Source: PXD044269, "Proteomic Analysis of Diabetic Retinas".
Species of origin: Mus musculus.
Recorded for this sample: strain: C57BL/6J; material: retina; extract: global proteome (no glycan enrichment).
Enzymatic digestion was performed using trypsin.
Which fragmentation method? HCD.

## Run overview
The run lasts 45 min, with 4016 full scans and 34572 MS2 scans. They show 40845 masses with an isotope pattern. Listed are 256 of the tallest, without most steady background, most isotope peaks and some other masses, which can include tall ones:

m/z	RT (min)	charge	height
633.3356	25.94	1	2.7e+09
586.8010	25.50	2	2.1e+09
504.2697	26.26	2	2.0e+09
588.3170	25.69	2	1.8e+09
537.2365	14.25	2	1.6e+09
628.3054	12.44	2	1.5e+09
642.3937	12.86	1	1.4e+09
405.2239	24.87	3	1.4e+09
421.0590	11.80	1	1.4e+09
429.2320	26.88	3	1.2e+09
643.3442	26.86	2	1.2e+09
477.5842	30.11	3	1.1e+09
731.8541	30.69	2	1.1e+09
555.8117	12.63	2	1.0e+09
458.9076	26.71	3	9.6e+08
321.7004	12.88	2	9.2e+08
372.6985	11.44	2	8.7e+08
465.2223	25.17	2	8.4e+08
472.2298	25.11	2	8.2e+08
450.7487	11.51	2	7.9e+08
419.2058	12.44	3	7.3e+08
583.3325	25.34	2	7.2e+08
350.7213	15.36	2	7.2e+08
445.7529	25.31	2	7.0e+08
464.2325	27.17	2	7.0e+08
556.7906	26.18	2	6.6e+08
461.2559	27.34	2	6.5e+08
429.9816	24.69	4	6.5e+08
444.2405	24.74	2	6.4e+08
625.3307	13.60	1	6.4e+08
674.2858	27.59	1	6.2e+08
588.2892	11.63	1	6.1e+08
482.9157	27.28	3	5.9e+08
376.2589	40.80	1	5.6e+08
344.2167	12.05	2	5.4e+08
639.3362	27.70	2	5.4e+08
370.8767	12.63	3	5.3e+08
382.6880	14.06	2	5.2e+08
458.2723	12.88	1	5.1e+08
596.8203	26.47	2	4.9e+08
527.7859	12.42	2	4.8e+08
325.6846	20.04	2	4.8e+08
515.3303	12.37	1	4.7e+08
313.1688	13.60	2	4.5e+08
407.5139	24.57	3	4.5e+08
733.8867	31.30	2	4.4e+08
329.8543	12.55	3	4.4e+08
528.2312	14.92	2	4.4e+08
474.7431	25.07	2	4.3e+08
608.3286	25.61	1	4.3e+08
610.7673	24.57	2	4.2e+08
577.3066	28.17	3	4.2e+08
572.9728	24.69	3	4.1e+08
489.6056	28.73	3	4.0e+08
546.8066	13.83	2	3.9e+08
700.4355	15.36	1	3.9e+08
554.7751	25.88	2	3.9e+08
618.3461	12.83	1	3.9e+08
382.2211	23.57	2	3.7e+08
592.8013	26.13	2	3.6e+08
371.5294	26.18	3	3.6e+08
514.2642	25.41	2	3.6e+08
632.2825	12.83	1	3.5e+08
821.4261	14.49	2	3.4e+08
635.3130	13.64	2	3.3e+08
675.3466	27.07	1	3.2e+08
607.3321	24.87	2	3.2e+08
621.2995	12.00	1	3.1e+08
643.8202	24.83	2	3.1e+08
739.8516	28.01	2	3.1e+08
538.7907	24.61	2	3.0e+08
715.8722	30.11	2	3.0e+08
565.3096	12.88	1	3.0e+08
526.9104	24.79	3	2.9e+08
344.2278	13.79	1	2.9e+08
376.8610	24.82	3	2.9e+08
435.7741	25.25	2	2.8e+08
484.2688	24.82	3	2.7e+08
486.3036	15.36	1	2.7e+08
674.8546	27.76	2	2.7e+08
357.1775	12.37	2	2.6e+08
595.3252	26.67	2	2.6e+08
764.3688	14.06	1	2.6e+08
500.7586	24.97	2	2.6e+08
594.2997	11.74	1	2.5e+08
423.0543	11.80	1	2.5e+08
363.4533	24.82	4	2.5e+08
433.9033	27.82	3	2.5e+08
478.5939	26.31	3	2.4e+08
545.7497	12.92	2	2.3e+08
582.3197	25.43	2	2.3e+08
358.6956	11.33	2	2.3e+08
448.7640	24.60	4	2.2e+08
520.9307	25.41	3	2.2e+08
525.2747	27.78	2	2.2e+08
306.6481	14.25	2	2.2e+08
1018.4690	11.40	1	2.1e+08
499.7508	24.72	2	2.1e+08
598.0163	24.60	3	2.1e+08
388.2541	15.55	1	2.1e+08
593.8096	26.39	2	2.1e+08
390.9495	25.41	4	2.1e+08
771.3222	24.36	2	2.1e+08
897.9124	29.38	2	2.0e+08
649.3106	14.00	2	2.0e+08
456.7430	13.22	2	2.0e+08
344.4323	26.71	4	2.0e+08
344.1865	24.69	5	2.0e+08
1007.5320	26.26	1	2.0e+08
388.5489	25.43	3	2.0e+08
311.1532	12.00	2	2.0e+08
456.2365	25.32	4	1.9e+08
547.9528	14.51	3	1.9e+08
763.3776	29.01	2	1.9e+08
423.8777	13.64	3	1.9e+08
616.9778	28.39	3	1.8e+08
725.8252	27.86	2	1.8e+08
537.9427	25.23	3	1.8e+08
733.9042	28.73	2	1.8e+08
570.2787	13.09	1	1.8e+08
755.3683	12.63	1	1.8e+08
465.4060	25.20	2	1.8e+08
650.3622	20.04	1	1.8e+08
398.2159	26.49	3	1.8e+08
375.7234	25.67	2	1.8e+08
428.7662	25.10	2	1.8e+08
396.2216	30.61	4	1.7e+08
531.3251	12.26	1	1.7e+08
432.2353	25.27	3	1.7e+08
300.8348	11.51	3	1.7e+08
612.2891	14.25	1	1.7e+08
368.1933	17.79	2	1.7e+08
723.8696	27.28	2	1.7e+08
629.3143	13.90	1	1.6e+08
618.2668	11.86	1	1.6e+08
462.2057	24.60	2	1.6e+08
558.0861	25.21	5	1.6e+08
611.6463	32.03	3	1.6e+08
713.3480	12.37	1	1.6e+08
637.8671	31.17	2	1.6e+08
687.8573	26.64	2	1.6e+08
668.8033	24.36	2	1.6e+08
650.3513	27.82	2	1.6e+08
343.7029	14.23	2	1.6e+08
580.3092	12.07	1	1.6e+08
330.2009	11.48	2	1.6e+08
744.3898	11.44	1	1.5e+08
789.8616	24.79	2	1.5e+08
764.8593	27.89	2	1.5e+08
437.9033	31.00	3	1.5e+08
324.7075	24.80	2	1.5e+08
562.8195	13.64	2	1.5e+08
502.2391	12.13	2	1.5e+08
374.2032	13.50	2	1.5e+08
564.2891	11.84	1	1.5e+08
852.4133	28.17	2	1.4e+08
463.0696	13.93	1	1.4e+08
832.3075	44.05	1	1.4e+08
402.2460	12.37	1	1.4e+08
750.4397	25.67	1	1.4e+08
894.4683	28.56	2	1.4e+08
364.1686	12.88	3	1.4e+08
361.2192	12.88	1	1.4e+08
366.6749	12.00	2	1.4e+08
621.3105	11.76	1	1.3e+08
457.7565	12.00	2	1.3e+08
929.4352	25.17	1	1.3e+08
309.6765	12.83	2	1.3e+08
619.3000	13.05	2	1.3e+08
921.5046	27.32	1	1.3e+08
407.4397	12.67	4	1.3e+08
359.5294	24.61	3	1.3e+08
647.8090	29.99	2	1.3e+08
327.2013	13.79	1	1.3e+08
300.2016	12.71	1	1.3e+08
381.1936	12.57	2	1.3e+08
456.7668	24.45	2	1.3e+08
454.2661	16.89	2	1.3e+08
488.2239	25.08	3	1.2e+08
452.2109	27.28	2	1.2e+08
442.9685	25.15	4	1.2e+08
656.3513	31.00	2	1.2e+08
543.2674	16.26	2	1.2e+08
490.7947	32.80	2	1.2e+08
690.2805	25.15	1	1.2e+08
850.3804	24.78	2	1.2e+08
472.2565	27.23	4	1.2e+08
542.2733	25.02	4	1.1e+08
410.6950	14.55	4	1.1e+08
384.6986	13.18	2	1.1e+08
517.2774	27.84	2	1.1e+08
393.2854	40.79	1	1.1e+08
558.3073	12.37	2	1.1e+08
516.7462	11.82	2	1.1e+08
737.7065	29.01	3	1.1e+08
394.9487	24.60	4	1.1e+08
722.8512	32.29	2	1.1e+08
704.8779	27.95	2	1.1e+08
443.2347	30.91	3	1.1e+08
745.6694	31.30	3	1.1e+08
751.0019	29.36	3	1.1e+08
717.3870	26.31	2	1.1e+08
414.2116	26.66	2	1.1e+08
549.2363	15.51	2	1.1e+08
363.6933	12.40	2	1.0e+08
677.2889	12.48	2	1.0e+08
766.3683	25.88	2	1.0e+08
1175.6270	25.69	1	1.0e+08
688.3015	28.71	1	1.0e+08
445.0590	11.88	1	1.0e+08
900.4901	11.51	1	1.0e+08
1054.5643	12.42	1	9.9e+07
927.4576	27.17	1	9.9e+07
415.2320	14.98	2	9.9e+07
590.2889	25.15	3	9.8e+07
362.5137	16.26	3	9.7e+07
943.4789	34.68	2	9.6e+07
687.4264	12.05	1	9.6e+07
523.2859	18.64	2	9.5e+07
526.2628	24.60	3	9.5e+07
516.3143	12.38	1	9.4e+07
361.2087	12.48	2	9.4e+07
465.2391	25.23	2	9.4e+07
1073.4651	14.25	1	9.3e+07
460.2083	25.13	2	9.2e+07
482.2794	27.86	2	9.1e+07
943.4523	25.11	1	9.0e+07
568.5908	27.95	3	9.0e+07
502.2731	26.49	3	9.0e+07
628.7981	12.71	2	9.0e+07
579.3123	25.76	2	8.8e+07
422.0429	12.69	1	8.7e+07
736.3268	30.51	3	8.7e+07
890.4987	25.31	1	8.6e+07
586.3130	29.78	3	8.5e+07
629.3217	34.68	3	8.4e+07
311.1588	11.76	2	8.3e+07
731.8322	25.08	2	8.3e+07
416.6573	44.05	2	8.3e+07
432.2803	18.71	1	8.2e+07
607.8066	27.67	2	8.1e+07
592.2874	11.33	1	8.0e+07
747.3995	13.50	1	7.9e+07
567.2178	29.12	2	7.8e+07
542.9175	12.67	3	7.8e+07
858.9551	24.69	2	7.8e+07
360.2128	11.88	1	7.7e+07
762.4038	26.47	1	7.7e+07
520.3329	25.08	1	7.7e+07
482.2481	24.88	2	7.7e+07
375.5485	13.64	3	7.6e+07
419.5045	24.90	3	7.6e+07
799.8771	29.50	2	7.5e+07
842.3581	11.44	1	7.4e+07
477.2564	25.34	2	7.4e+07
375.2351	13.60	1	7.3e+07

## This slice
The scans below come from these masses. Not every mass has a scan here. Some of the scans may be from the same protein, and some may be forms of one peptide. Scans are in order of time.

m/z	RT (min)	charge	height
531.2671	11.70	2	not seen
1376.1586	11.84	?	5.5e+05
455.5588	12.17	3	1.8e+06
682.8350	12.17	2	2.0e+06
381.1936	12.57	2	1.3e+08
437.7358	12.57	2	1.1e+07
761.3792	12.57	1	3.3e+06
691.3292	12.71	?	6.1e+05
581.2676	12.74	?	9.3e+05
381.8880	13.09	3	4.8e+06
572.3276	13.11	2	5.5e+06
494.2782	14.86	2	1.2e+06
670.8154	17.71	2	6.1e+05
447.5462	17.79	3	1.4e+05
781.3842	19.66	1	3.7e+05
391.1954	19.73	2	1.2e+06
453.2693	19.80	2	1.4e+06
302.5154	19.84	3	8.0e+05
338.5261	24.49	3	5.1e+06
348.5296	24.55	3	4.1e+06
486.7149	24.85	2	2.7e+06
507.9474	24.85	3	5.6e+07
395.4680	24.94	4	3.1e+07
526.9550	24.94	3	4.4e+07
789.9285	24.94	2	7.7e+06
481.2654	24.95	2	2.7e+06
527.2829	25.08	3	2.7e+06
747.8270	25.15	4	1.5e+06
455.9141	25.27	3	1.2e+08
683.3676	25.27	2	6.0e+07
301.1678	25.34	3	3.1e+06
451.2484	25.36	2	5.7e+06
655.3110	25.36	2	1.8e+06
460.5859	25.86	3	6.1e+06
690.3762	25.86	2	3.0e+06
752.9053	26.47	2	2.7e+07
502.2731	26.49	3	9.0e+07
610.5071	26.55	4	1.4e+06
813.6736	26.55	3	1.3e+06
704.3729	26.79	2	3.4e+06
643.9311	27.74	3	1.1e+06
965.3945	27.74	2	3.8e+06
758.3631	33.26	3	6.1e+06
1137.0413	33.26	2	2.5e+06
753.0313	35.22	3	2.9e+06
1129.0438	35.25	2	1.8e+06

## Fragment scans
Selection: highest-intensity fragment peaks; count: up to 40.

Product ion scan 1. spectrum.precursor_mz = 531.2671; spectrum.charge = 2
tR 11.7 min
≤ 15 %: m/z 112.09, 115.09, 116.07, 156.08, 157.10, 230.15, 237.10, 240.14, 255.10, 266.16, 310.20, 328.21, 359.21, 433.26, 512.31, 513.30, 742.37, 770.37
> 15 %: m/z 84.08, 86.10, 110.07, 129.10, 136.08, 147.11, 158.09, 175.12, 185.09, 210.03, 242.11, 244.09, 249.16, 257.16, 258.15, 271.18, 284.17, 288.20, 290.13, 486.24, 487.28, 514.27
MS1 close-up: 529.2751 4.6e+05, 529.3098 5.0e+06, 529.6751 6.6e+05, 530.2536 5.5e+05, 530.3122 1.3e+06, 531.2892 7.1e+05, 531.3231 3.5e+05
What it could be: unassigned

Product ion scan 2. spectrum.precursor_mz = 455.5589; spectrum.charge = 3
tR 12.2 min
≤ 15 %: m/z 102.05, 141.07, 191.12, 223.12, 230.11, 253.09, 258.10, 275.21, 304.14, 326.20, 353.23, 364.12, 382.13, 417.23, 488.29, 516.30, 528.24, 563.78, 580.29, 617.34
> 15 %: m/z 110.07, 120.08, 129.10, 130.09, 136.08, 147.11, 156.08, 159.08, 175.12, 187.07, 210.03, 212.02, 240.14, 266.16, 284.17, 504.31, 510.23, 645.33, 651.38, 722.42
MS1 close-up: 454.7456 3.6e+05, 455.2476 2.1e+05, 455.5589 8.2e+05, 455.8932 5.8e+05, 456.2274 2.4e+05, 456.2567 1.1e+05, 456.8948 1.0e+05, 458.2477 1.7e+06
What it could be:
* M(ox)RLYEKEDHK: 0.99
Source protein: Gamma-crystallin C (Crygc, Q61597)
Identified fragments:
ion	m/z
y1	147.11
y2	284.17
y4	528.24
b2	304.14
b3	417.23
b4	580.29
y1-H2O	129.10
y1-NH3	130.09
y2-H2O	266.16
y4-H2O	510.23
b3-CH4SO	353.23
b4-CH4SO	516.30
b5-CH4SO	645.33
int. EDH-H2O	364.12
int. EDH	382.13
imm E	102.05
imm H	110.07
imm Y	136.08

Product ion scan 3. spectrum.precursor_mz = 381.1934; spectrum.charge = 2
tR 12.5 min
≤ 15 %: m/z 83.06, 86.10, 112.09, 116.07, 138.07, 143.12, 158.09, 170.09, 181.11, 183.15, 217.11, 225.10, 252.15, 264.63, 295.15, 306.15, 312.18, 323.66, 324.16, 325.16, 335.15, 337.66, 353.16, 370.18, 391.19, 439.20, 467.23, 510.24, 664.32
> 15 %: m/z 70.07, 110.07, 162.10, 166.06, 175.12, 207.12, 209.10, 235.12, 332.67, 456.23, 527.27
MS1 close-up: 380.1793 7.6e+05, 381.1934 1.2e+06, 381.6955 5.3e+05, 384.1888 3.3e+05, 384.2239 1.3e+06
What it could be:
* PHAGSHR: 0.98
Source protein: Gamma-crystallin C (Crygc, Q61597) (or a close relative)
Identified fragments:
ion	m/z
y1	175.12
y2	312.18
y4	456.23
y5	527.27
y6	664.32
y6^2	332.67
b2	235.12
b3	306.15
y1-NH3	158.09
y2-NH3	295.15
y4-NH3	439.20
y5-NH3	510.24
y6-H2O^2	323.66
a2	207.12
int. HA-CO	181.11
int. HA	209.10
int. SH	225.10
int. HAGS	353.16
imm P	70.07
imm H	110.07
imm R-NH3	112.09

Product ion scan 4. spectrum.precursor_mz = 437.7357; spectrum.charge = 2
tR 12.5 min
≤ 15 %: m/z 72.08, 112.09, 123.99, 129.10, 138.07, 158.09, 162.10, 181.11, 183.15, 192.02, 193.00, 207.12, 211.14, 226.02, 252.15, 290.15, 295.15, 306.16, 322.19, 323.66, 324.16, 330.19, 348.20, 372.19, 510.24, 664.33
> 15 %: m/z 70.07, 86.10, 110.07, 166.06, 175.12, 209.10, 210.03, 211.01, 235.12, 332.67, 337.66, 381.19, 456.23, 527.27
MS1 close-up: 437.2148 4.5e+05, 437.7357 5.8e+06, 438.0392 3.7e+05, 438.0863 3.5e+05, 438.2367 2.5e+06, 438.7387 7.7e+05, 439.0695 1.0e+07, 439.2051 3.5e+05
Relative to scan 3, this peptide measures about 113.08 Da heavier. The two peak together, so the shorter may have broken off the longer in the ion source. Shared peaks include that scan's y1, y4, y5, y6 and y6^2. Moved by the same mass: scan 3's b2 to 348.20 (b3 here).
What it could be:
* IPHAGSHR: 0.99
Source protein: Gamma-crystallin C (Crygc, Q61597) (or a close relative)
Identified fragments:
ion	m/z
y1	175.12
y4	456.23
y5	527.27
y6	664.33
y6^2	332.67
y7^2	381.19
b2	211.14
b3	348.20
y1-NH3	158.09
y2-NH3	295.15
y5-NH3	510.24
y6-H2O^2	323.66
y7-H2O^2	372.19
b3-H2O	330.19
a2	183.15
int. HA-CO	181.11
int. PH-CO	207.12
int. HA	209.10
int. PH	235.12
int. PHA	306.16
imm P	70.07
imm L/I	86.10
imm H	110.07
imm R-NH3	112.09

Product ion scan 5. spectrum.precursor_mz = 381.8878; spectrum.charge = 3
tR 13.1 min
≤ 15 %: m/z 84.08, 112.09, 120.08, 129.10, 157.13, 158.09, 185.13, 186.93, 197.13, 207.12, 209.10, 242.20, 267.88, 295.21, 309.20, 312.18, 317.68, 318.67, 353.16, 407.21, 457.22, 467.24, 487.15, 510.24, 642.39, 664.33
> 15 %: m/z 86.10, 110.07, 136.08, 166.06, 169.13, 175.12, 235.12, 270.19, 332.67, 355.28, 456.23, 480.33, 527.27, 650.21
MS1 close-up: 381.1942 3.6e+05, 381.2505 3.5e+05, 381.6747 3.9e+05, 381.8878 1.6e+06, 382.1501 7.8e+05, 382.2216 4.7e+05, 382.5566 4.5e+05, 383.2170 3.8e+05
Against scan 4, this peptide measures about 269.18 Da heavier. The peaks in common include scan 4's y1, y4, y5, y6 and y6^2. Moved by the same mass: scan 4's b2 to 480.33 (b4 here).
What it could be:
* RLIPHAGSHR: 0.98
Source protein: Gamma-crystallin C (Crygc, Q61597) (or a close relative)
Identified fragments:
ion	m/z
y1	175.12
y2	312.18
y4	456.23
y5	527.27
y6	664.33
y6^2	332.67
b2	270.19
b4	480.33
b5^2	309.20
y1-NH3	158.09
y5-NH3	510.24
a2	242.20
a3	355.28
int. PH-CO	207.12
int. HA	209.10
int. PH	235.12
imm L/I	86.10
imm H	110.07
imm R-NH3	112.09

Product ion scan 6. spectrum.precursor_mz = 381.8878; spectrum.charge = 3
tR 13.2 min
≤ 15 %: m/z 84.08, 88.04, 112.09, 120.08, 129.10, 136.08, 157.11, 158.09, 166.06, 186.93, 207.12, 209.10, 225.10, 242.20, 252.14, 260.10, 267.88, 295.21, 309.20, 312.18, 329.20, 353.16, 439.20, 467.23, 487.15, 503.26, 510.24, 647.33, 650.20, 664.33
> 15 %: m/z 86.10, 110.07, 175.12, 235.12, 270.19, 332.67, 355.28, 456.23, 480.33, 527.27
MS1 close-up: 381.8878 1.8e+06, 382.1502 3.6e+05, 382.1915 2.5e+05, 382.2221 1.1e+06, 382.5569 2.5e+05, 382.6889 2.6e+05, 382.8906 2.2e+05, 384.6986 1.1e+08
Same precursor as scan 5 and at about the same time. The peaks in common include that scan's b4, b5^2, y1, y2, y4, y5, y6 and y6^2.
What it could be:
* RLIPHAGSHR: 0.98
Source protein: Gamma-crystallin C (Crygc, Q61597) (or a close relative)
Identified fragments:
ion	m/z
y1	175.12
y2	312.18
y4	456.23
y5	527.27
y6	664.33
y6^2	332.67
b2	270.19
b4	480.33
b5^2	309.20
y1-H2O	157.11
y1-NH3	158.09
y4-NH3	439.20
y5-NH3	510.24
a2	242.20
a3	355.28
int. PH-CO	207.12
int. HA	209.10
int. SH	225.10
int. PH	235.12
int. HAGS	353.16
imm L/I	86.10
imm H	110.07
imm R-NH3	112.09

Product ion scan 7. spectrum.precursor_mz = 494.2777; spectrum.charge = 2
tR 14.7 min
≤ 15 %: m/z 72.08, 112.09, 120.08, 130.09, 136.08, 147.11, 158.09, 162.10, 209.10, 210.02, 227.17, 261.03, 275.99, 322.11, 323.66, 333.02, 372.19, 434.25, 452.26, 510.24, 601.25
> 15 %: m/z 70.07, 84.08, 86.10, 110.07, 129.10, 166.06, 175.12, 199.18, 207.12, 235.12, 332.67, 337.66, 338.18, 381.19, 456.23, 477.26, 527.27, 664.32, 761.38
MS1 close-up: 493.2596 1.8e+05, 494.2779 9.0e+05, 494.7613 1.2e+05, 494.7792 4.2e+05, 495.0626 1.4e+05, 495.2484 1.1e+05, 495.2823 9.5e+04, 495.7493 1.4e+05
Relative to scan 4, this peptide measures about 113.08 Da heavier. Recurring here: scan 4's y1, y4, y5, y6, y6^2 and y7^2.
What it could be:
* LIPHAGSHR: 0.99
Source protein: Gamma-crystallin C (Crygc, Q61597) (or a close relative)
Identified fragments:
ion	m/z
y1	175.12
y4	456.23
y5	527.27
y6	664.32
y6^2	332.67
y7	761.38
y7^2	381.19
b2	227.17
y1-NH3	158.09
y5-NH3	510.24
y6-H2O^2	323.66
y7-H2O^2	372.19
a2	199.18
int. PH-CO	207.12
int. PH	235.12
imm P	70.07
imm L/I	86.10
imm H	110.07
imm R-NH3	112.09

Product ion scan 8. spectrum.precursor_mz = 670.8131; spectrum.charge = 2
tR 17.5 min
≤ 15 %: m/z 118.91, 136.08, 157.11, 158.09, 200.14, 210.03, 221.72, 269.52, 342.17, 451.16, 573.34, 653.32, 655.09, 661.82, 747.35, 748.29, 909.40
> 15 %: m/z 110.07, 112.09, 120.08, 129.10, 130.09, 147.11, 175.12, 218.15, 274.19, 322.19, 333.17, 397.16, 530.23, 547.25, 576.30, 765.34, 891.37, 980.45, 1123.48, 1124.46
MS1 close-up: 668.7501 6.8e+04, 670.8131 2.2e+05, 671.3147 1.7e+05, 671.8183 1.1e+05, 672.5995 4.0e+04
What it could be:
* RFQDW(diox)GSVDAK: 0.90
Source protein: Gamma-crystallin C (Crygc, Q61597)
Identified fragments:
ion	m/z
y1	147.11
y2	218.15
y3	333.17
y6	576.30
b4	547.25
b5	765.34
b7	909.40
b9	1123.48
y1-H2O	129.10
y1-NH3	130.09
y2-H2O	200.14
b4-NH3	530.23
b7-H2O	891.37
prec-H2O^2	661.82
imm R-NH3	112.09
imm F	120.08

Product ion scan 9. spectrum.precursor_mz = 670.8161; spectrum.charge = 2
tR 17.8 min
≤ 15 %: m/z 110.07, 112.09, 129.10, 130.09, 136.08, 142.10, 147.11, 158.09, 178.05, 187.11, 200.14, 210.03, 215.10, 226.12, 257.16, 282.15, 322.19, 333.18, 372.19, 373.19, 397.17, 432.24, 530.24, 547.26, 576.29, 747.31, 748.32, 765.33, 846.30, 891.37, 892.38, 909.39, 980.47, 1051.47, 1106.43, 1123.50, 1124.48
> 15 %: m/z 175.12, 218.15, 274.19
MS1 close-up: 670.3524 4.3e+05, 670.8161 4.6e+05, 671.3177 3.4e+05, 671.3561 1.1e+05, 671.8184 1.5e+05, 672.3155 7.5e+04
Same precursor as scan 8 and at about the same time. Recurring here: that scan's b4, b5, b7, b9, y1, y2, y3 and y6.
What it could be:
* RFQDW(diox)GSVDAK: 0.90
Source protein: Gamma-crystallin C (Crygc, Q61597)
Identified fragments:
ion	m/z
y1	147.11
y2	218.15
y3	333.18
y6	576.29
b3	432.24
b4	547.26
b5	765.33
b7	909.39
b9	1123.50
y1-H2O	129.10
y1-NH3	130.09
y2-H2O	200.14
y8-NH3	892.38
b4-NH3	530.24
b5-H2O	747.31
b7-H2O	891.37
b9-NH3	1106.43
imm R-NH3	112.09

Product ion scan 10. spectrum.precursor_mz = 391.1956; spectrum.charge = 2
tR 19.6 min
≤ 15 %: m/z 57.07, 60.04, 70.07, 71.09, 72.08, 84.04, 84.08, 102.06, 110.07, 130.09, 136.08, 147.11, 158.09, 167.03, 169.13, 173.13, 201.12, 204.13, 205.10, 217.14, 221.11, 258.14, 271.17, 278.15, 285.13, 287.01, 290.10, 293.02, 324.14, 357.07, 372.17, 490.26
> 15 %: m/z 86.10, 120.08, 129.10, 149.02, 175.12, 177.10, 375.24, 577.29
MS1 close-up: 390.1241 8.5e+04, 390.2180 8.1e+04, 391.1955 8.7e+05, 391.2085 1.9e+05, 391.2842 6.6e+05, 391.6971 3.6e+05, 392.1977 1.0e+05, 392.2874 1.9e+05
What it could be:
* GFSDSIR: 0.95
Source protein: Gamma-crystallin C (Crygc, Q61597) (or a close relative)
Identified fragments:
ion	m/z
y1	175.12
y3	375.24
y4	490.26
y5	577.29
b2	205.10
y1-NH3	158.09
y2-NH3	271.17
a2	177.10
int. SI-CO	173.13
int. SI	201.12
int. SDS	290.10
imm S	60.04
imm L/I	86.10
imm F	120.08

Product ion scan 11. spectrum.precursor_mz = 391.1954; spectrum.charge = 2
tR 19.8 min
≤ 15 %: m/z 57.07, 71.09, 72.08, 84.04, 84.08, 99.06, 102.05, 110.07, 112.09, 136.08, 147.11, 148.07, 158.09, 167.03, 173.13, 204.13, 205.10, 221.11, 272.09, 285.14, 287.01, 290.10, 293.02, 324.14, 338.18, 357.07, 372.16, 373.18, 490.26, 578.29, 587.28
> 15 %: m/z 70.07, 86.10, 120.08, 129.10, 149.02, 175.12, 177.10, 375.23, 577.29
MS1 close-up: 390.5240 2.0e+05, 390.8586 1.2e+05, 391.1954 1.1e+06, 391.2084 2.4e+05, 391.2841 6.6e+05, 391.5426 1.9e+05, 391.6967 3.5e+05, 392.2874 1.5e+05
Same precursor as scan 10 and at about the same time. Shared peaks include scan 10's b2, y1, y3, y4 and y5.
What it could be:
* GFSDSIR: 0.95
Source protein: Gamma-crystallin C (Crygc, Q61597) (or a close relative)
Identified fragments:
ion	m/z
y1	175.12
y3	375.23
y4	490.26
y5	577.29
b2	205.10
y1-NH3	158.09
a2	177.10
int. SDS-H2O	272.09
int. SDS	290.10
imm L/I	86.10
imm R-NH3	112.09
imm F	120.08

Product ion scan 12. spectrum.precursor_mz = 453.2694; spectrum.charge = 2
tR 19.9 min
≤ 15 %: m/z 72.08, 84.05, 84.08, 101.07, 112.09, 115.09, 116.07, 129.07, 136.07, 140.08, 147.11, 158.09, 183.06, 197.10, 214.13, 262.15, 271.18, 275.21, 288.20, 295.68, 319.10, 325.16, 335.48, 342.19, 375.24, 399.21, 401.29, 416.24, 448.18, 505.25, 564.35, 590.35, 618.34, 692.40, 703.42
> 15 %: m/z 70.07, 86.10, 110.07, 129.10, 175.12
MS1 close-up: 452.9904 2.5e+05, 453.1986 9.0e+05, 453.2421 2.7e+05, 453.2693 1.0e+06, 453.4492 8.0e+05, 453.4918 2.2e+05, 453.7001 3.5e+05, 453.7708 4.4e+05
What it could be:
* GRQYLLR: 0.98
Source protein: Gamma-crystallin C (Crygc, Q61597) (or a close relative)
Identified fragments:
ion	m/z
y1	175.12
y2	288.20
y3	401.29
y4	564.35
y5	692.40
b2	214.13
b3	342.19
b4	505.25
b5	618.34
y1-NH3	158.09
y2-NH3	271.18
y6-NH3^2	416.24
b2-NH3	197.10
b3-NH3	325.16
imm Q-NH3	84.05
imm L/I	86.10
imm Q	101.07
imm R-NH3	112.09
imm Y	136.07

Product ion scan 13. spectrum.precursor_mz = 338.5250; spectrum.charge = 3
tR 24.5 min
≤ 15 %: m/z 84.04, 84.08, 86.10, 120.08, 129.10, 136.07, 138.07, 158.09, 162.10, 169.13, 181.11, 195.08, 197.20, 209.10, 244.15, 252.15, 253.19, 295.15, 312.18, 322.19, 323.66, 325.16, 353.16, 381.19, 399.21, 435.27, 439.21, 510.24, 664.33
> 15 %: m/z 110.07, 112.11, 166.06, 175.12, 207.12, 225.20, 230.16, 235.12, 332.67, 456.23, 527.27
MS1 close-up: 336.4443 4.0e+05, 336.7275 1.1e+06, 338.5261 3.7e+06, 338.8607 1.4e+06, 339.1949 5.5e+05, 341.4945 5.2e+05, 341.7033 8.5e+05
Relative to scan 7, this peptide measures about 26.01 Da heavier. Shared peaks include that scan's y1, y4, y5, y6, y6^2 and y7^2. Shifted by that mass: that scan's b2 to 253.19.
What it could be:
* (+26)-LIPHAGSHR: 0.85
Source protein: Gamma-crystallin C (Crygc, Q61597) (or a close relative)
Identified fragments:
ion	m/z
y1	175.12
y2	312.18
y3	399.21
y4	456.23
y5	527.27
y6	664.33
y6^2	332.67
y7^2	381.19
b2	253.19
b4^2	244.15
y1-NH3	158.09
y2-NH3	295.15
y4-NH3	439.21
y5-NH3	510.24
y6-H2O^2	323.66
a1	112.11
a2	225.20
int. HA-CO	181.11
int. PH-CO	207.12
int. HA	209.10
int. PH	235.12
int. HAGS	353.16
imm L/I	86.10
imm H	110.07

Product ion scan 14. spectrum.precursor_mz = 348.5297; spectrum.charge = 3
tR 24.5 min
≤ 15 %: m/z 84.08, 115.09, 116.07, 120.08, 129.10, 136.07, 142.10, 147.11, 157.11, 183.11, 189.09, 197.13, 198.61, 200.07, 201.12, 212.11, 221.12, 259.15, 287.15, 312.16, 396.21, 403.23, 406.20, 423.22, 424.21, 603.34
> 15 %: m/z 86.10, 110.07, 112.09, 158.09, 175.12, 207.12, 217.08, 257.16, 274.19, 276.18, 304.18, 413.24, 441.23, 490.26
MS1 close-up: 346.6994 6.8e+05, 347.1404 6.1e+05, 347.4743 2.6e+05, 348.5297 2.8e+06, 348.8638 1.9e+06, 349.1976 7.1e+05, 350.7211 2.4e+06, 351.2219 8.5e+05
What it could be:
* RFHLSEVR: 0.99
Source protein: Gamma-crystallin C (Crygc, Q61597)
Identified fragments:
ion	m/z
y1	175.12
y2	274.19
y3	403.23
y4	490.26
y5	603.34
b2	304.18
b3	441.23
b3^2	221.12
y1-H2O	157.11
y1-NH3	158.09
y2-NH3	257.16
b2-NH3	287.15
b3-H2O	423.22
b3-H2O^2	212.11
a2	276.18
a3	413.24
int. LS-H2O	183.11
int. SE-CO	189.09
int. LS	201.12
int. SE	217.08
imm L/I	86.10
imm H	110.07
imm R-NH3	112.09
imm F	120.08

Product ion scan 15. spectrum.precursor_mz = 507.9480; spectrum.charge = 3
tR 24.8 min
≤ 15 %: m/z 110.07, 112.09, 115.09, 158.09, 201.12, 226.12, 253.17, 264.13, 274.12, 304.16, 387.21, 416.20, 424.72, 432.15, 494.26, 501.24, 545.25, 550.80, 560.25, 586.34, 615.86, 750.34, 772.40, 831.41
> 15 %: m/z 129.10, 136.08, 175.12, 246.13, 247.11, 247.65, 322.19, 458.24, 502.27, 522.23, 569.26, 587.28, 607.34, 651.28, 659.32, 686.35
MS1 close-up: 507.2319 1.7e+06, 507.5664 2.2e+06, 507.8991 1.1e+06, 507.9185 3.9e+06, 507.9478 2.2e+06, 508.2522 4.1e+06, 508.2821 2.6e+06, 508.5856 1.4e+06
What it could be: no reliable match

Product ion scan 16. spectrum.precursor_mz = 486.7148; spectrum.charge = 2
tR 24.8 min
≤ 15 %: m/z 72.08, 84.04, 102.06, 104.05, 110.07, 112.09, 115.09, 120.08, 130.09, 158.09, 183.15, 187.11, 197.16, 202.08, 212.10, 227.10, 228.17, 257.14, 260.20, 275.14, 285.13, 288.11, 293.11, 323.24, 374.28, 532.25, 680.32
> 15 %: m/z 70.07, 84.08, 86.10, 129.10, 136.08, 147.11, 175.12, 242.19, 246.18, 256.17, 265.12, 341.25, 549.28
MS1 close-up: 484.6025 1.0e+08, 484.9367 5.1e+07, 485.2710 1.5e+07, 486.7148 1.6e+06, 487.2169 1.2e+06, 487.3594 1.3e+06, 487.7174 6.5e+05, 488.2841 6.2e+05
What it could be:
* YEMPNYR: 0.50
Source protein: Gamma-crystallin C (Crygc, Q61597) (or a close relative), if the peptide is right
Identified fragments:
ion	m/z
y1	175.12
y4	549.28
y4^2	275.14
y5	680.32
b2	293.11
y1-NH3	158.09
y4-NH3	532.25
a2	265.12
imm P	70.07
imm E-H2O	84.04
imm E	102.06
imm M	104.05
imm R-NH3	112.09
imm Y	136.08

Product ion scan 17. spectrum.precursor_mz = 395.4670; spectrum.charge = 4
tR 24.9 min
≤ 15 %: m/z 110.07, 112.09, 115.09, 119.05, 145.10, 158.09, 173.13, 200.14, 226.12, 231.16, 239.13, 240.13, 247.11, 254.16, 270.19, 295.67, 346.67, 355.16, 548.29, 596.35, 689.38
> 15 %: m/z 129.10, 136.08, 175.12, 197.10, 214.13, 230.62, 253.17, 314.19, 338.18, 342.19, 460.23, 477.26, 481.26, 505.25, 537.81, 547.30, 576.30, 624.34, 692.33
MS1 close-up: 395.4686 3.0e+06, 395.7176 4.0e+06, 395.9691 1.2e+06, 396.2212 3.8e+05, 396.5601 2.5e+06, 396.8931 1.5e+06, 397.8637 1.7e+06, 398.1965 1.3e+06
Against scan 12, the neutral mass is about 673.31 Da heavier. Recurring here: scan 12's b2, b3, b4 and y1.
What it could be:
* GRQYLLRPQEYR: 0.99
Source protein: Gamma-crystallin C (Crygc, Q61597)
Identified fragments:
ion	m/z
y1	175.12
y2	338.18
y5	692.33
y5^2	346.67
y7^2	481.26
y8^2	537.81
b2	214.13
b3	342.19
b4	505.25
y1-NH3	158.09
b2-NH3	197.10
a3	314.19
a4	477.26
int. PQ	226.12
int. LR	270.19
int. PQE	355.16
imm R-NH3	112.09
imm Y	136.08

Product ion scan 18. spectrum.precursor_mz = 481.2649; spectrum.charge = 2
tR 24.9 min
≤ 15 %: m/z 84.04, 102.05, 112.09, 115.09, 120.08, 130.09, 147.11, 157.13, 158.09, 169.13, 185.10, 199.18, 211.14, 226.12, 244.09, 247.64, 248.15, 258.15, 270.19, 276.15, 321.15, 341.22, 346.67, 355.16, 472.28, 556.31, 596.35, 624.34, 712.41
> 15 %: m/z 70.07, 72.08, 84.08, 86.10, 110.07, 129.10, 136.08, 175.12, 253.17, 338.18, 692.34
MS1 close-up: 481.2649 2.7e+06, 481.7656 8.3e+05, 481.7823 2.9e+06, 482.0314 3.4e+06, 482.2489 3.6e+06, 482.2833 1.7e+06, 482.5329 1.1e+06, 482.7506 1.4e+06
Against scan 17, the neutral mass is about 617.32 Da lighter. The two peak together, so the shorter may have broken off the longer in the ion source. Shared peaks include that scan's y1, y2, y5 and y5^2.
What it could be:
* LRPQEYR: 0.95
Source protein: Gamma-crystallin C (Crygc, Q61597)
Identified fragments:
ion	m/z
y1	175.12
y2	338.18
y5	692.34
y5^2	346.67
b2	270.19
b5	624.34
y1-NH3	158.09
y2-NH3	321.15
b2-NH3	253.17
a5	596.35
int. PQ	226.12
int. PQE	355.16
imm P	70.07
imm E-H2O	84.04
imm L/I	86.10
imm E	102.05
imm R-NH3	112.09
imm Y	136.08

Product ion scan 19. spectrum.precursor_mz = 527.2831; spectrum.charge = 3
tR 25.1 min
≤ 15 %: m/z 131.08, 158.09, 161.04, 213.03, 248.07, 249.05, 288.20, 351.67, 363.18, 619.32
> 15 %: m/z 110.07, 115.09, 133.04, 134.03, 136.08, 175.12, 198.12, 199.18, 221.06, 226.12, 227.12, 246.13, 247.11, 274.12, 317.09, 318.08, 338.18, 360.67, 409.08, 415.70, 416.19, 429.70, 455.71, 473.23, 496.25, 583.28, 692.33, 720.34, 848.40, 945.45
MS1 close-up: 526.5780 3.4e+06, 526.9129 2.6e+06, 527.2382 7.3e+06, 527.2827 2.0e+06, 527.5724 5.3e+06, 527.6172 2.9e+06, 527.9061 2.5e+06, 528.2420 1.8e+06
Against scan 17, this peptide measures about 0.99 Da heavier. Shared peaks include that scan's y1, y2 and y5.
What it could be:
* GRQ(deam)YLLRPQEYR: 0.70
Source protein: Gamma-crystallin C (Crygc, Q61597), if the peptide is right
Identified fragments:
ion	m/z
y1	175.12
y2	338.18
y5	692.33
b5	619.32
y1-NH3	158.09
imm Y	136.08

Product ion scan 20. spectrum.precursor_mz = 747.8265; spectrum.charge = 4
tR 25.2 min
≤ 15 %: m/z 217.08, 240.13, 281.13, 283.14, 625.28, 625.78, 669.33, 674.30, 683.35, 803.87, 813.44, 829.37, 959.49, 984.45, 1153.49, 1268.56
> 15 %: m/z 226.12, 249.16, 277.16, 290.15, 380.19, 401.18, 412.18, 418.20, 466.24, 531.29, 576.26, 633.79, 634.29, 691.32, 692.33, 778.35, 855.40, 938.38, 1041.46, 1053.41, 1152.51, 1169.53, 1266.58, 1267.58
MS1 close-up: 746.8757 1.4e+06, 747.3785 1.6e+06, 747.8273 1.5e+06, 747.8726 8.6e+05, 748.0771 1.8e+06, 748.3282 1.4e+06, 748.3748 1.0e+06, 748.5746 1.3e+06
What it could be:
* LYEKEDHKGVM(ox)MELSEDC(cam)SC(cam)IQDR: 0.50
* LYEKEDHKGVMM(ox)ELSEDC(cam)SC(cam)IQDR: 0.40
Same sequence; the site is what is uncertain.
Source protein: Gamma-crystallin C (Crygc, Q61597)
Identified fragments for the leading candidate:
ion	m/z
y2	290.15
y3	418.20
y4	531.29
y5	691.32
y7	938.38
y8	1053.41
b2	277.16
b13^2	803.87
y3-NH3	401.18
a2	249.16
int. SE	217.08

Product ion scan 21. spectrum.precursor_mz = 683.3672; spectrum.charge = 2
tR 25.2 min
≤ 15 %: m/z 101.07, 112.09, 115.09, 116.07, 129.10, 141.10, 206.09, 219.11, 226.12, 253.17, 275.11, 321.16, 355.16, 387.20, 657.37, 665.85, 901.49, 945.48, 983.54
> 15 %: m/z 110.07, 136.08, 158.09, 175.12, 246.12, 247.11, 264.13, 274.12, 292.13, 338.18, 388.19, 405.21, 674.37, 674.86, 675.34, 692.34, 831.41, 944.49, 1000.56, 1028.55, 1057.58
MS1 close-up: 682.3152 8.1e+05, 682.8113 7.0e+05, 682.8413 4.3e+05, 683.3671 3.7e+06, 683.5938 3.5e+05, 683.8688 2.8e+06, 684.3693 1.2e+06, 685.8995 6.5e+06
Relative to scan 17, the neutral mass is about 213.12 Da lighter. Recurring here: that scan's y1, y2 and y5. Moved by the same mass: scan 17's b4 to 292.13 (b2 here).
What it could be:
* QYLLRPQEYR: 0.99
Source protein: Gamma-crystallin C (Crygc, Q61597)
Identified fragments:
ion	m/z
y1	175.12
y2	338.18
y5	692.34
b2	292.13
b3	405.21
b8	1028.55
y1-NH3	158.09
y2-NH3	321.16
y6-NH3	831.41
y7-NH3	944.49
y8-NH3	1057.58
b2-H2O	274.12
b2-NH3	275.11
b3-H2O	387.20
b3-NH3	388.19
b5-NH3	657.37
a1	101.07
a2	264.13
a8	1000.56
prec-NH3^2	674.86
int. PQ	226.12
int. PQE	355.16
imm R-NH3	112.09
imm Y	136.08

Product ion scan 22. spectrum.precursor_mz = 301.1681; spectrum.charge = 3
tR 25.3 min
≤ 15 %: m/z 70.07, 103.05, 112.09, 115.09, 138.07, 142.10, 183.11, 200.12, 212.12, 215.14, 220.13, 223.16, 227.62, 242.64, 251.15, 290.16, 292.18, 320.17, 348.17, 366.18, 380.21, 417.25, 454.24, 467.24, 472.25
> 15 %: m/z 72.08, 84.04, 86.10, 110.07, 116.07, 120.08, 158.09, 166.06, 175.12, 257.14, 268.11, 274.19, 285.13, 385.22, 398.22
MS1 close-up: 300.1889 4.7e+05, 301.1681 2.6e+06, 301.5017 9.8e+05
What it could be:
* FHLSE(me)VR: 0.90
Source protein: Gamma-crystallin C (Crygc, Q61597)
Identified fragments:
ion	m/z
y1	175.12
y2	274.19
y3	417.25
b2	285.13
b3	398.22
y1-NH3	158.09
b3-H2O	380.21
b4-H2O	467.24
a2	257.14
int. HL-CO	223.16
int. HL	251.15
imm V	72.08
imm L/I	86.10
imm H	110.07
imm R-NH3	112.09
imm F	120.08

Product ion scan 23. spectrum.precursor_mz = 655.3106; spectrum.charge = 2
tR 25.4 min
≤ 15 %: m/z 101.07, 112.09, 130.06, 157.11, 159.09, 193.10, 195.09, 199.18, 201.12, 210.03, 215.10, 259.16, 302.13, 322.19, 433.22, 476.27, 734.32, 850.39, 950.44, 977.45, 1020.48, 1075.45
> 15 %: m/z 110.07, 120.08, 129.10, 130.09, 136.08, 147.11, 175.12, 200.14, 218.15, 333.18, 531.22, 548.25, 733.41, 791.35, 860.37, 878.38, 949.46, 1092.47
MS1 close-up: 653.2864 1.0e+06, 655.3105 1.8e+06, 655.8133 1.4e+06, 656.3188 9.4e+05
Against scan 8, the neutral mass is about 31.00 Da lighter. Shared peaks include that scan's y1, y2 and y3. Shifted by that mass: scan 8's b5 to 734.32, b7 to 878.38, b9 to 1092.47.
What it could be:
* RFQ(deam)DWGSVDAK: 0.95
Source protein: Gamma-crystallin C (Crygc, Q61597)
Identified fragments:
ion	m/z
y1	147.11
y2	218.15
y3	333.18
b3	433.22
b4	548.25
b5	734.32
b6	791.35
b7	878.38
b8	977.45
b9	1092.47
y1-H2O	129.10
y1-NH3	130.09
y2-H2O	200.14
y2-NH3	201.12
b4-NH3	531.22
b7-H2O	860.37
b9-NH3	1075.45
a7	850.39
a8	949.46
int. VD	215.10
int. SVD	302.13
imm R-NH3	112.09
imm F	120.08
imm W	159.09

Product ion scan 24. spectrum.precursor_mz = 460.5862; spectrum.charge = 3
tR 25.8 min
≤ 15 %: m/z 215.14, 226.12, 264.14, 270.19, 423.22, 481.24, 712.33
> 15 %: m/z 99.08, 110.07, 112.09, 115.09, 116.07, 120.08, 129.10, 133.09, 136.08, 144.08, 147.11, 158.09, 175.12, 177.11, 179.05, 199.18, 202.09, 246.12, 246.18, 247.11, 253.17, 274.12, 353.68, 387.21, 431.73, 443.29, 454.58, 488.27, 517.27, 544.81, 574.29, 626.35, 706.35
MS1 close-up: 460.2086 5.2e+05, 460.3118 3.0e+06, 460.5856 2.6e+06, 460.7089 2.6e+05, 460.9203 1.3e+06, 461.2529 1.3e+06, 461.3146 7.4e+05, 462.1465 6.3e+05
What it could be:
* QYLLRPQE(me)YR: 0.85
Source protein: Gamma-crystallin C (Crygc, Q61597)
Identified fragments:
ion	m/z
y1	175.12
y3	481.24
y5	706.35
y5^2	353.68
y6^2	431.73
y7^2	488.27
y8^2	544.81
y9^2	626.35
y1-NH3	158.09
y6-NH3^2	423.22
b2-H2O	274.12
b3-H2O	387.21
a2	264.14
prec-H2O^3	454.58
int. PQ	226.12
int. LR	270.19
imm R-NH3	112.09
imm Y	136.08

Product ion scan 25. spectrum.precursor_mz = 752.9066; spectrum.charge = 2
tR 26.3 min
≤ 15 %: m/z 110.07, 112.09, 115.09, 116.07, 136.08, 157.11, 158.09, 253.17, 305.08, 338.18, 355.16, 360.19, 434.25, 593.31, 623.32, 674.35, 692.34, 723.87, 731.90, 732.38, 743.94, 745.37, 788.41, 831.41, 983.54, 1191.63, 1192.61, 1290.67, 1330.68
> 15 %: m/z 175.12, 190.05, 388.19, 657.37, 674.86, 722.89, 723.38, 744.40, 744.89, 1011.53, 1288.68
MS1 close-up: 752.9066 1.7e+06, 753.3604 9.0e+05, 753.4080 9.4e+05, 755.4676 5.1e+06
What it could be:
* (pyro)-QYLLRPQEYRR: 0.99
Source protein: Gamma-crystallin C (Crygc, Q61597)
Identified fragments:
ion	m/z
y1	175.12
y4	623.32
b3	388.19
b5	657.37
b8	1011.53
b10	1330.68
y1-H2O	157.11
y1-NH3	158.09
y6-NH3	831.41
a3	360.19
a8	983.54
prec-NH3^2	744.40
int. PQE	355.16
imm R-NH3	112.09
imm Y	136.08

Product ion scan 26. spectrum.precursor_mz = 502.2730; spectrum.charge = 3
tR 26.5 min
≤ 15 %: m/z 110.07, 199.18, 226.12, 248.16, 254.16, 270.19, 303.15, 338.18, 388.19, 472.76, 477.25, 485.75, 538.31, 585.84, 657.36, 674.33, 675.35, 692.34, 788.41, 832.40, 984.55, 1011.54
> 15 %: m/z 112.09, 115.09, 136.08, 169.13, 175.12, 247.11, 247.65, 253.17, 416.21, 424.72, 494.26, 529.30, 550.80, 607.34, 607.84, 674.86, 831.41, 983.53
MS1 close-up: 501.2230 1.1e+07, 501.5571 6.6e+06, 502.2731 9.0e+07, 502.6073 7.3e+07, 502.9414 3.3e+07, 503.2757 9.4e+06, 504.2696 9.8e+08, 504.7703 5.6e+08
What it could be:
* (pyro)-QYLLRPQEYRR: 0.90
Source protein: Gamma-crystallin C (Crygc, Q61597)
Identified fragments:
ion	m/z
y1	175.12
y3^2	247.65
y6^2	424.72
b3	388.19
y6-NH3	831.41
y6-NH3^2	416.21
y7-NH3^2	494.26
y8-NH3^2	550.80
y9-NH3^2	607.34
a2	247.11
int. PQ	226.12
int. LR	270.19
int. PQEYR	674.33
imm R-NH3	112.09
imm Y	136.08

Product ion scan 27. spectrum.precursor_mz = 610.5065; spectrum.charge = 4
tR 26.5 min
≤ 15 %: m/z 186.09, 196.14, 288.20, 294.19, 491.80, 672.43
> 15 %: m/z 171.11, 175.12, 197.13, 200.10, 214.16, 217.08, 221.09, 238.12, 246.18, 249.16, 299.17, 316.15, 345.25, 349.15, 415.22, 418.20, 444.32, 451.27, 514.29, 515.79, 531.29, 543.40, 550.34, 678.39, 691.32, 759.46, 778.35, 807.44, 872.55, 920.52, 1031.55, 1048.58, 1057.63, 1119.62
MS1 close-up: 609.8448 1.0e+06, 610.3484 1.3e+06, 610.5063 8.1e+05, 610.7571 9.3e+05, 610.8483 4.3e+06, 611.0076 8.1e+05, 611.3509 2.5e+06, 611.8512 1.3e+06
What it could be:
* EDHKGVMMELSEDC(cam)SC(cam)IQDR: 0.90
Source protein: Gamma-crystallin C (Crygc, Q61597)
Identified fragments:
ion	m/z
y1	175.12
y3	418.20
y4	531.29
y5	691.32
y6	778.35
a2	217.08

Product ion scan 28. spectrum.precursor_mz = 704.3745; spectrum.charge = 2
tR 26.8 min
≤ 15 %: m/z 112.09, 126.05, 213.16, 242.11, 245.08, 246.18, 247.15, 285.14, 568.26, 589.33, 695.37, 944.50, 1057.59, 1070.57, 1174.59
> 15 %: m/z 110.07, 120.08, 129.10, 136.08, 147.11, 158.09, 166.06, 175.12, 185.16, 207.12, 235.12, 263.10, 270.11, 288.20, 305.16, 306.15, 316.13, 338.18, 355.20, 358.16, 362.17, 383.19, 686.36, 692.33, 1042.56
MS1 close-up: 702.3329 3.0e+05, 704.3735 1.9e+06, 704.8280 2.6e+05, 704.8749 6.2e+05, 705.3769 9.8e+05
What it could be:
* (ac)-QYLLRPQEYR: 0.25
Source protein: Gamma-crystallin C (Crygc, Q61597), if the peptide is right
Identified fragments:
ion	m/z
y1	175.12
y2	338.18
y5	692.33
b8	1070.57
y1-NH3	158.09
y7-NH3	944.50
y8-NH3	1057.59
b2-H2O	316.13
a2	306.15
a8	1042.56
prec-H2O^2	695.37
imm R-NH3	112.09
imm Y	136.08

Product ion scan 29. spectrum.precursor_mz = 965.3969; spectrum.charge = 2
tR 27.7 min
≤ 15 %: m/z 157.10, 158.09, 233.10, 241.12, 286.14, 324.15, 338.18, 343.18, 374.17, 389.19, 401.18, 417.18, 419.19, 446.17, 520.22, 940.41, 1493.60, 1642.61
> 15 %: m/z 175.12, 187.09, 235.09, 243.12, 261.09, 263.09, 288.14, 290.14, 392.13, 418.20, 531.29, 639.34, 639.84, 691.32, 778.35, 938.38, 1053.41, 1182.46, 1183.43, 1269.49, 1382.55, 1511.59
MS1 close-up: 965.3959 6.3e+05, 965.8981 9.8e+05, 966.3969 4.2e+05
Relative to scan 27, the neutral mass is about 509.22 Da lighter. Recurring here: that scan's y1, y3, y4, y5 and y6.
What it could be:
* GVMMELSEDC(cam)SC(cam)IQDR: 0.99
Source protein: Gamma-crystallin C (Crygc, Q61597)
Identified fragments:
ion	m/z
y1	175.12
y2	290.14
y3	418.20
y4	531.29
y5	691.32
y6	778.35
y7	938.38
y8	1053.41
y9	1182.46
y10	1269.49
y11	1382.55
y12	1511.59
b2	157.10
b3	288.14
y1-NH3	158.09
y3-NH3	401.18
y12-H2O	1493.60
int. ME-CO	233.10
int. MM-CO	235.09
int. ME	261.09
int. MM	263.09
int. MEL	374.17
int. MME	392.13

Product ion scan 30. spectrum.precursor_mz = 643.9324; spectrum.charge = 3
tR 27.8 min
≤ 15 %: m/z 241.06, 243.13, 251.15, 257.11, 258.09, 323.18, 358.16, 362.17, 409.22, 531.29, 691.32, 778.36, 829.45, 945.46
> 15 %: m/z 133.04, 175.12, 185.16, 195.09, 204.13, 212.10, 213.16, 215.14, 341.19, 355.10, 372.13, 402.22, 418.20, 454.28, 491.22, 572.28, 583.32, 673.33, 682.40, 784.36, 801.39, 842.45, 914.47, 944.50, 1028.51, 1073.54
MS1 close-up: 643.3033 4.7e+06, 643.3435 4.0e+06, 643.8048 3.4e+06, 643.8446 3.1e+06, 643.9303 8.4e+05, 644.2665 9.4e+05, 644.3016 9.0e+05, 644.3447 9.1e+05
Same neutral mass as scan 29, at another charge and at about the same time. Shared peaks include scan 29's y1, y3, y4, y5 and y6.
What it could be:
* GVMMELSEDC(cam)SC(cam)IQDR: 0.90
Source protein: Gamma-crystallin C (Crygc, Q61597)
Identified fragments:
ion	m/z
y1	175.12
y3	418.20
y4	531.29
y5	691.32
y6	778.36
imm C(cam)	133.04

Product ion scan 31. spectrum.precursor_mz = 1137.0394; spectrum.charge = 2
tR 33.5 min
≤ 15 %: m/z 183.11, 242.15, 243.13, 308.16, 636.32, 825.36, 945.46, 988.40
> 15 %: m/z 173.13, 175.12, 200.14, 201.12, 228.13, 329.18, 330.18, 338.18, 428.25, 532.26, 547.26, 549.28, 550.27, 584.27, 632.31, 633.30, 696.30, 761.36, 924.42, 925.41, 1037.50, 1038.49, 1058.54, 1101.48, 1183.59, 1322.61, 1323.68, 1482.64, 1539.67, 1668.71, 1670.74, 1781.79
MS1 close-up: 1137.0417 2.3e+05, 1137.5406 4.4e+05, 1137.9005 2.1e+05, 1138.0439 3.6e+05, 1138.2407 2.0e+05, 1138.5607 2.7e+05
What it could be:
* SLQVLEGC(cam)WVLYEM(ox)PNYR: 0.99
Source protein: Gamma-crystallin C (Crygc, Q61597)
Identified fragments:
ion	m/z
y1	175.12
y2	338.18
y4	549.28
y6	825.36
y7	988.40
y8	1101.48
b2	201.12
b3	329.18
b4	428.25
y4-NH3	532.26
y5-CH4SO	632.31
y6-CH4SO	761.36
y7-CH4SO	924.42
y8-CH4SO	1037.50
b2-H2O	183.11
a2	173.13

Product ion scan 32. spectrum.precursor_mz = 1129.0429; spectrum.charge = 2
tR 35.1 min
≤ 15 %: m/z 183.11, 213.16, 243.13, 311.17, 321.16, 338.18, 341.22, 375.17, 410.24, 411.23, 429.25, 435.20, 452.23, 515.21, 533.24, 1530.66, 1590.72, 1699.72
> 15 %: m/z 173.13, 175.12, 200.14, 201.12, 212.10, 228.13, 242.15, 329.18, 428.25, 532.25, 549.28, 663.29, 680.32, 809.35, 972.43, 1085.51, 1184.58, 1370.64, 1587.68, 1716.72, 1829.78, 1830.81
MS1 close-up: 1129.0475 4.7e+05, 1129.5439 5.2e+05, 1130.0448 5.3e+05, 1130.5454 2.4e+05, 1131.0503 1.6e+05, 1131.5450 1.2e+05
Compared with scan 31, the neutral mass is about 15.99 Da lighter. Shared peaks include that scan's b2, b3, b4, y1, y2 and y4. Shifted by that mass: scan 31's y8 to 1085.51.
What it could be:
* SLQVLEGC(cam)WVLYEMPNYR: 0.99
Source protein: Gamma-crystallin C (Crygc, Q61597)
Identified fragments:
ion	m/z
y1	175.12
y2	338.18
y3	452.23
y4	549.28
y5	680.32
y6	809.35
y7	972.43
y8	1085.51
y9	1184.58
y10	1370.64
y11	1530.66
y12	1587.68
b2	201.12
b3	329.18
b4	428.25
y2-NH3	321.16
y3-NH3	435.20
y4-NH3	532.25
y5-NH3	663.29
y13-NH3	1699.72
b2-H2O	183.11
b3-H2O	311.17
b4-H2O	410.24
b4-NH3	411.23
a2	173.13
int. QV-CO	200.14
int. PN	212.10
int. VL	213.16
int. QV	228.13
int. LQ	242.15
int. LQV	341.22
int. PNY	375.17

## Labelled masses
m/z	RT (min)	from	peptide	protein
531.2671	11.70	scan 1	unassigned	-
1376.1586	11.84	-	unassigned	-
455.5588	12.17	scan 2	M(ox)RLYEKEDHK	Crygc
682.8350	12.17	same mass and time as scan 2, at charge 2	M(ox)RLYEKEDHK	Crygc
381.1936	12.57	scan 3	PHAGSHR	Crygc (or a close relative)
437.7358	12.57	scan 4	IPHAGSHR	Crygc (or a close relative)
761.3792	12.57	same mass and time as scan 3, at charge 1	PHAGSHR	Crygc (or a close relative)
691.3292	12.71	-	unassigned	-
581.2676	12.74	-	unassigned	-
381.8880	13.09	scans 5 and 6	RLIPHAGSHR	Crygc (or a close relative)
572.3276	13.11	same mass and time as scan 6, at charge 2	RLIPHAGSHR	Crygc (or a close relative)
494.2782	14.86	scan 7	LIPHAGSHR	Crygc (or a close relative)
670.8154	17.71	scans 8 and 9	RFQDW(diox)GSVDAK	Crygc
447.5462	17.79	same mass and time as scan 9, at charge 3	RFQDW(diox)GSVDAK	Crygc
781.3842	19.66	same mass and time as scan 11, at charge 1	GFSDSIR	Crygc (or a close relative)
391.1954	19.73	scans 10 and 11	GFSDSIR	Crygc (or a close relative)
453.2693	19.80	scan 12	GRQYLLR	Crygc (or a close relative)
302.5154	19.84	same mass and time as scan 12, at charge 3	GRQYLLR	Crygc (or a close relative)
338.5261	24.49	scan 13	(+26)-LIPHAGSHR	Crygc (or a close relative)
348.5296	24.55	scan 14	RFHLSEVR	Crygc
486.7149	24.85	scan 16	YEMPNYR (uncertain)	Crygc (or a close relative), if the peptide is right
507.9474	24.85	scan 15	unassigned	-
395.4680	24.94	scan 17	GRQYLLRPQEYR	Crygc
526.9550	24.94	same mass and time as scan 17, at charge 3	GRQYLLRPQEYR	Crygc
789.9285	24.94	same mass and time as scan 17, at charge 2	GRQYLLRPQEYR	Crygc
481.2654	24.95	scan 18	LRPQEYR	Crygc
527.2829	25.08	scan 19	GRQ(deam)YLLRPQEYR (uncertain)	Crygc, if the peptide is right
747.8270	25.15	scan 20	LYEKEDHKGVM(ox)MELSEDC(cam)SC(cam)IQDR (site uncertain)	Crygc
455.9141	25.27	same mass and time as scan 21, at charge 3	QYLLRPQEYR	Crygc
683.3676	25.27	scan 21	QYLLRPQEYR	Crygc
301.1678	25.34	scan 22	FHLSE(me)VR	Crygc
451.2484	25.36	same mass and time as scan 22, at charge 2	FHLSE(me)VR	Crygc
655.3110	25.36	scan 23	RFQ(deam)DWGSVDAK	Crygc
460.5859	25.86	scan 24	QYLLRPQE(me)YR	Crygc
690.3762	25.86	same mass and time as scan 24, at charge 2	QYLLRPQE(me)YR	Crygc
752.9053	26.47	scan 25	(pyro)-QYLLRPQEYRR	Crygc
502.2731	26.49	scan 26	(pyro)-QYLLRPQEYRR	Crygc
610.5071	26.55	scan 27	EDHKGVMMELSEDC(cam)SC(cam)IQDR	Crygc
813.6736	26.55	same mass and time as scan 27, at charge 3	EDHKGVMMELSEDC(cam)SC(cam)IQDR	Crygc
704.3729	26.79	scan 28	(ac)-QYLLRPQEYR (only a guess)	Crygc, if the peptide is right
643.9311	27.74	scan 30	GVMMELSEDC(cam)SC(cam)IQDR	Crygc
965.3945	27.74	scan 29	GVMMELSEDC(cam)SC(cam)IQDR	Crygc
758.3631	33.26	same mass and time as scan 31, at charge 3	SLQVLEGC(cam)WVLYEM(ox)PNYR	Crygc
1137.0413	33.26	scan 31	SLQVLEGC(cam)WVLYEM(ox)PNYR	Crygc
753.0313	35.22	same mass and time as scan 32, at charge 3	SLQVLEGC(cam)WVLYEMPNYR	Crygc
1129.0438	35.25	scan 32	SLQVLEGC(cam)WVLYEMPNYR	Crygc

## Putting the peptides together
- Scans 2, 3, 4, 5, 6, 7, 8, 9, 10, 11, 12, 13, 14, 17, 18, 20, 21, 22, 23, 24, 25, 26, 27, 29, 30, 31 and 32: 18 peptides of Gamma-crystallin C (Crygc, Q61597). These scans cover residues 71-77 and 80-163 of its 174 residues. 6 of the peptides could also come from a close relative. Scans 16, 19 and 28 may belong here too.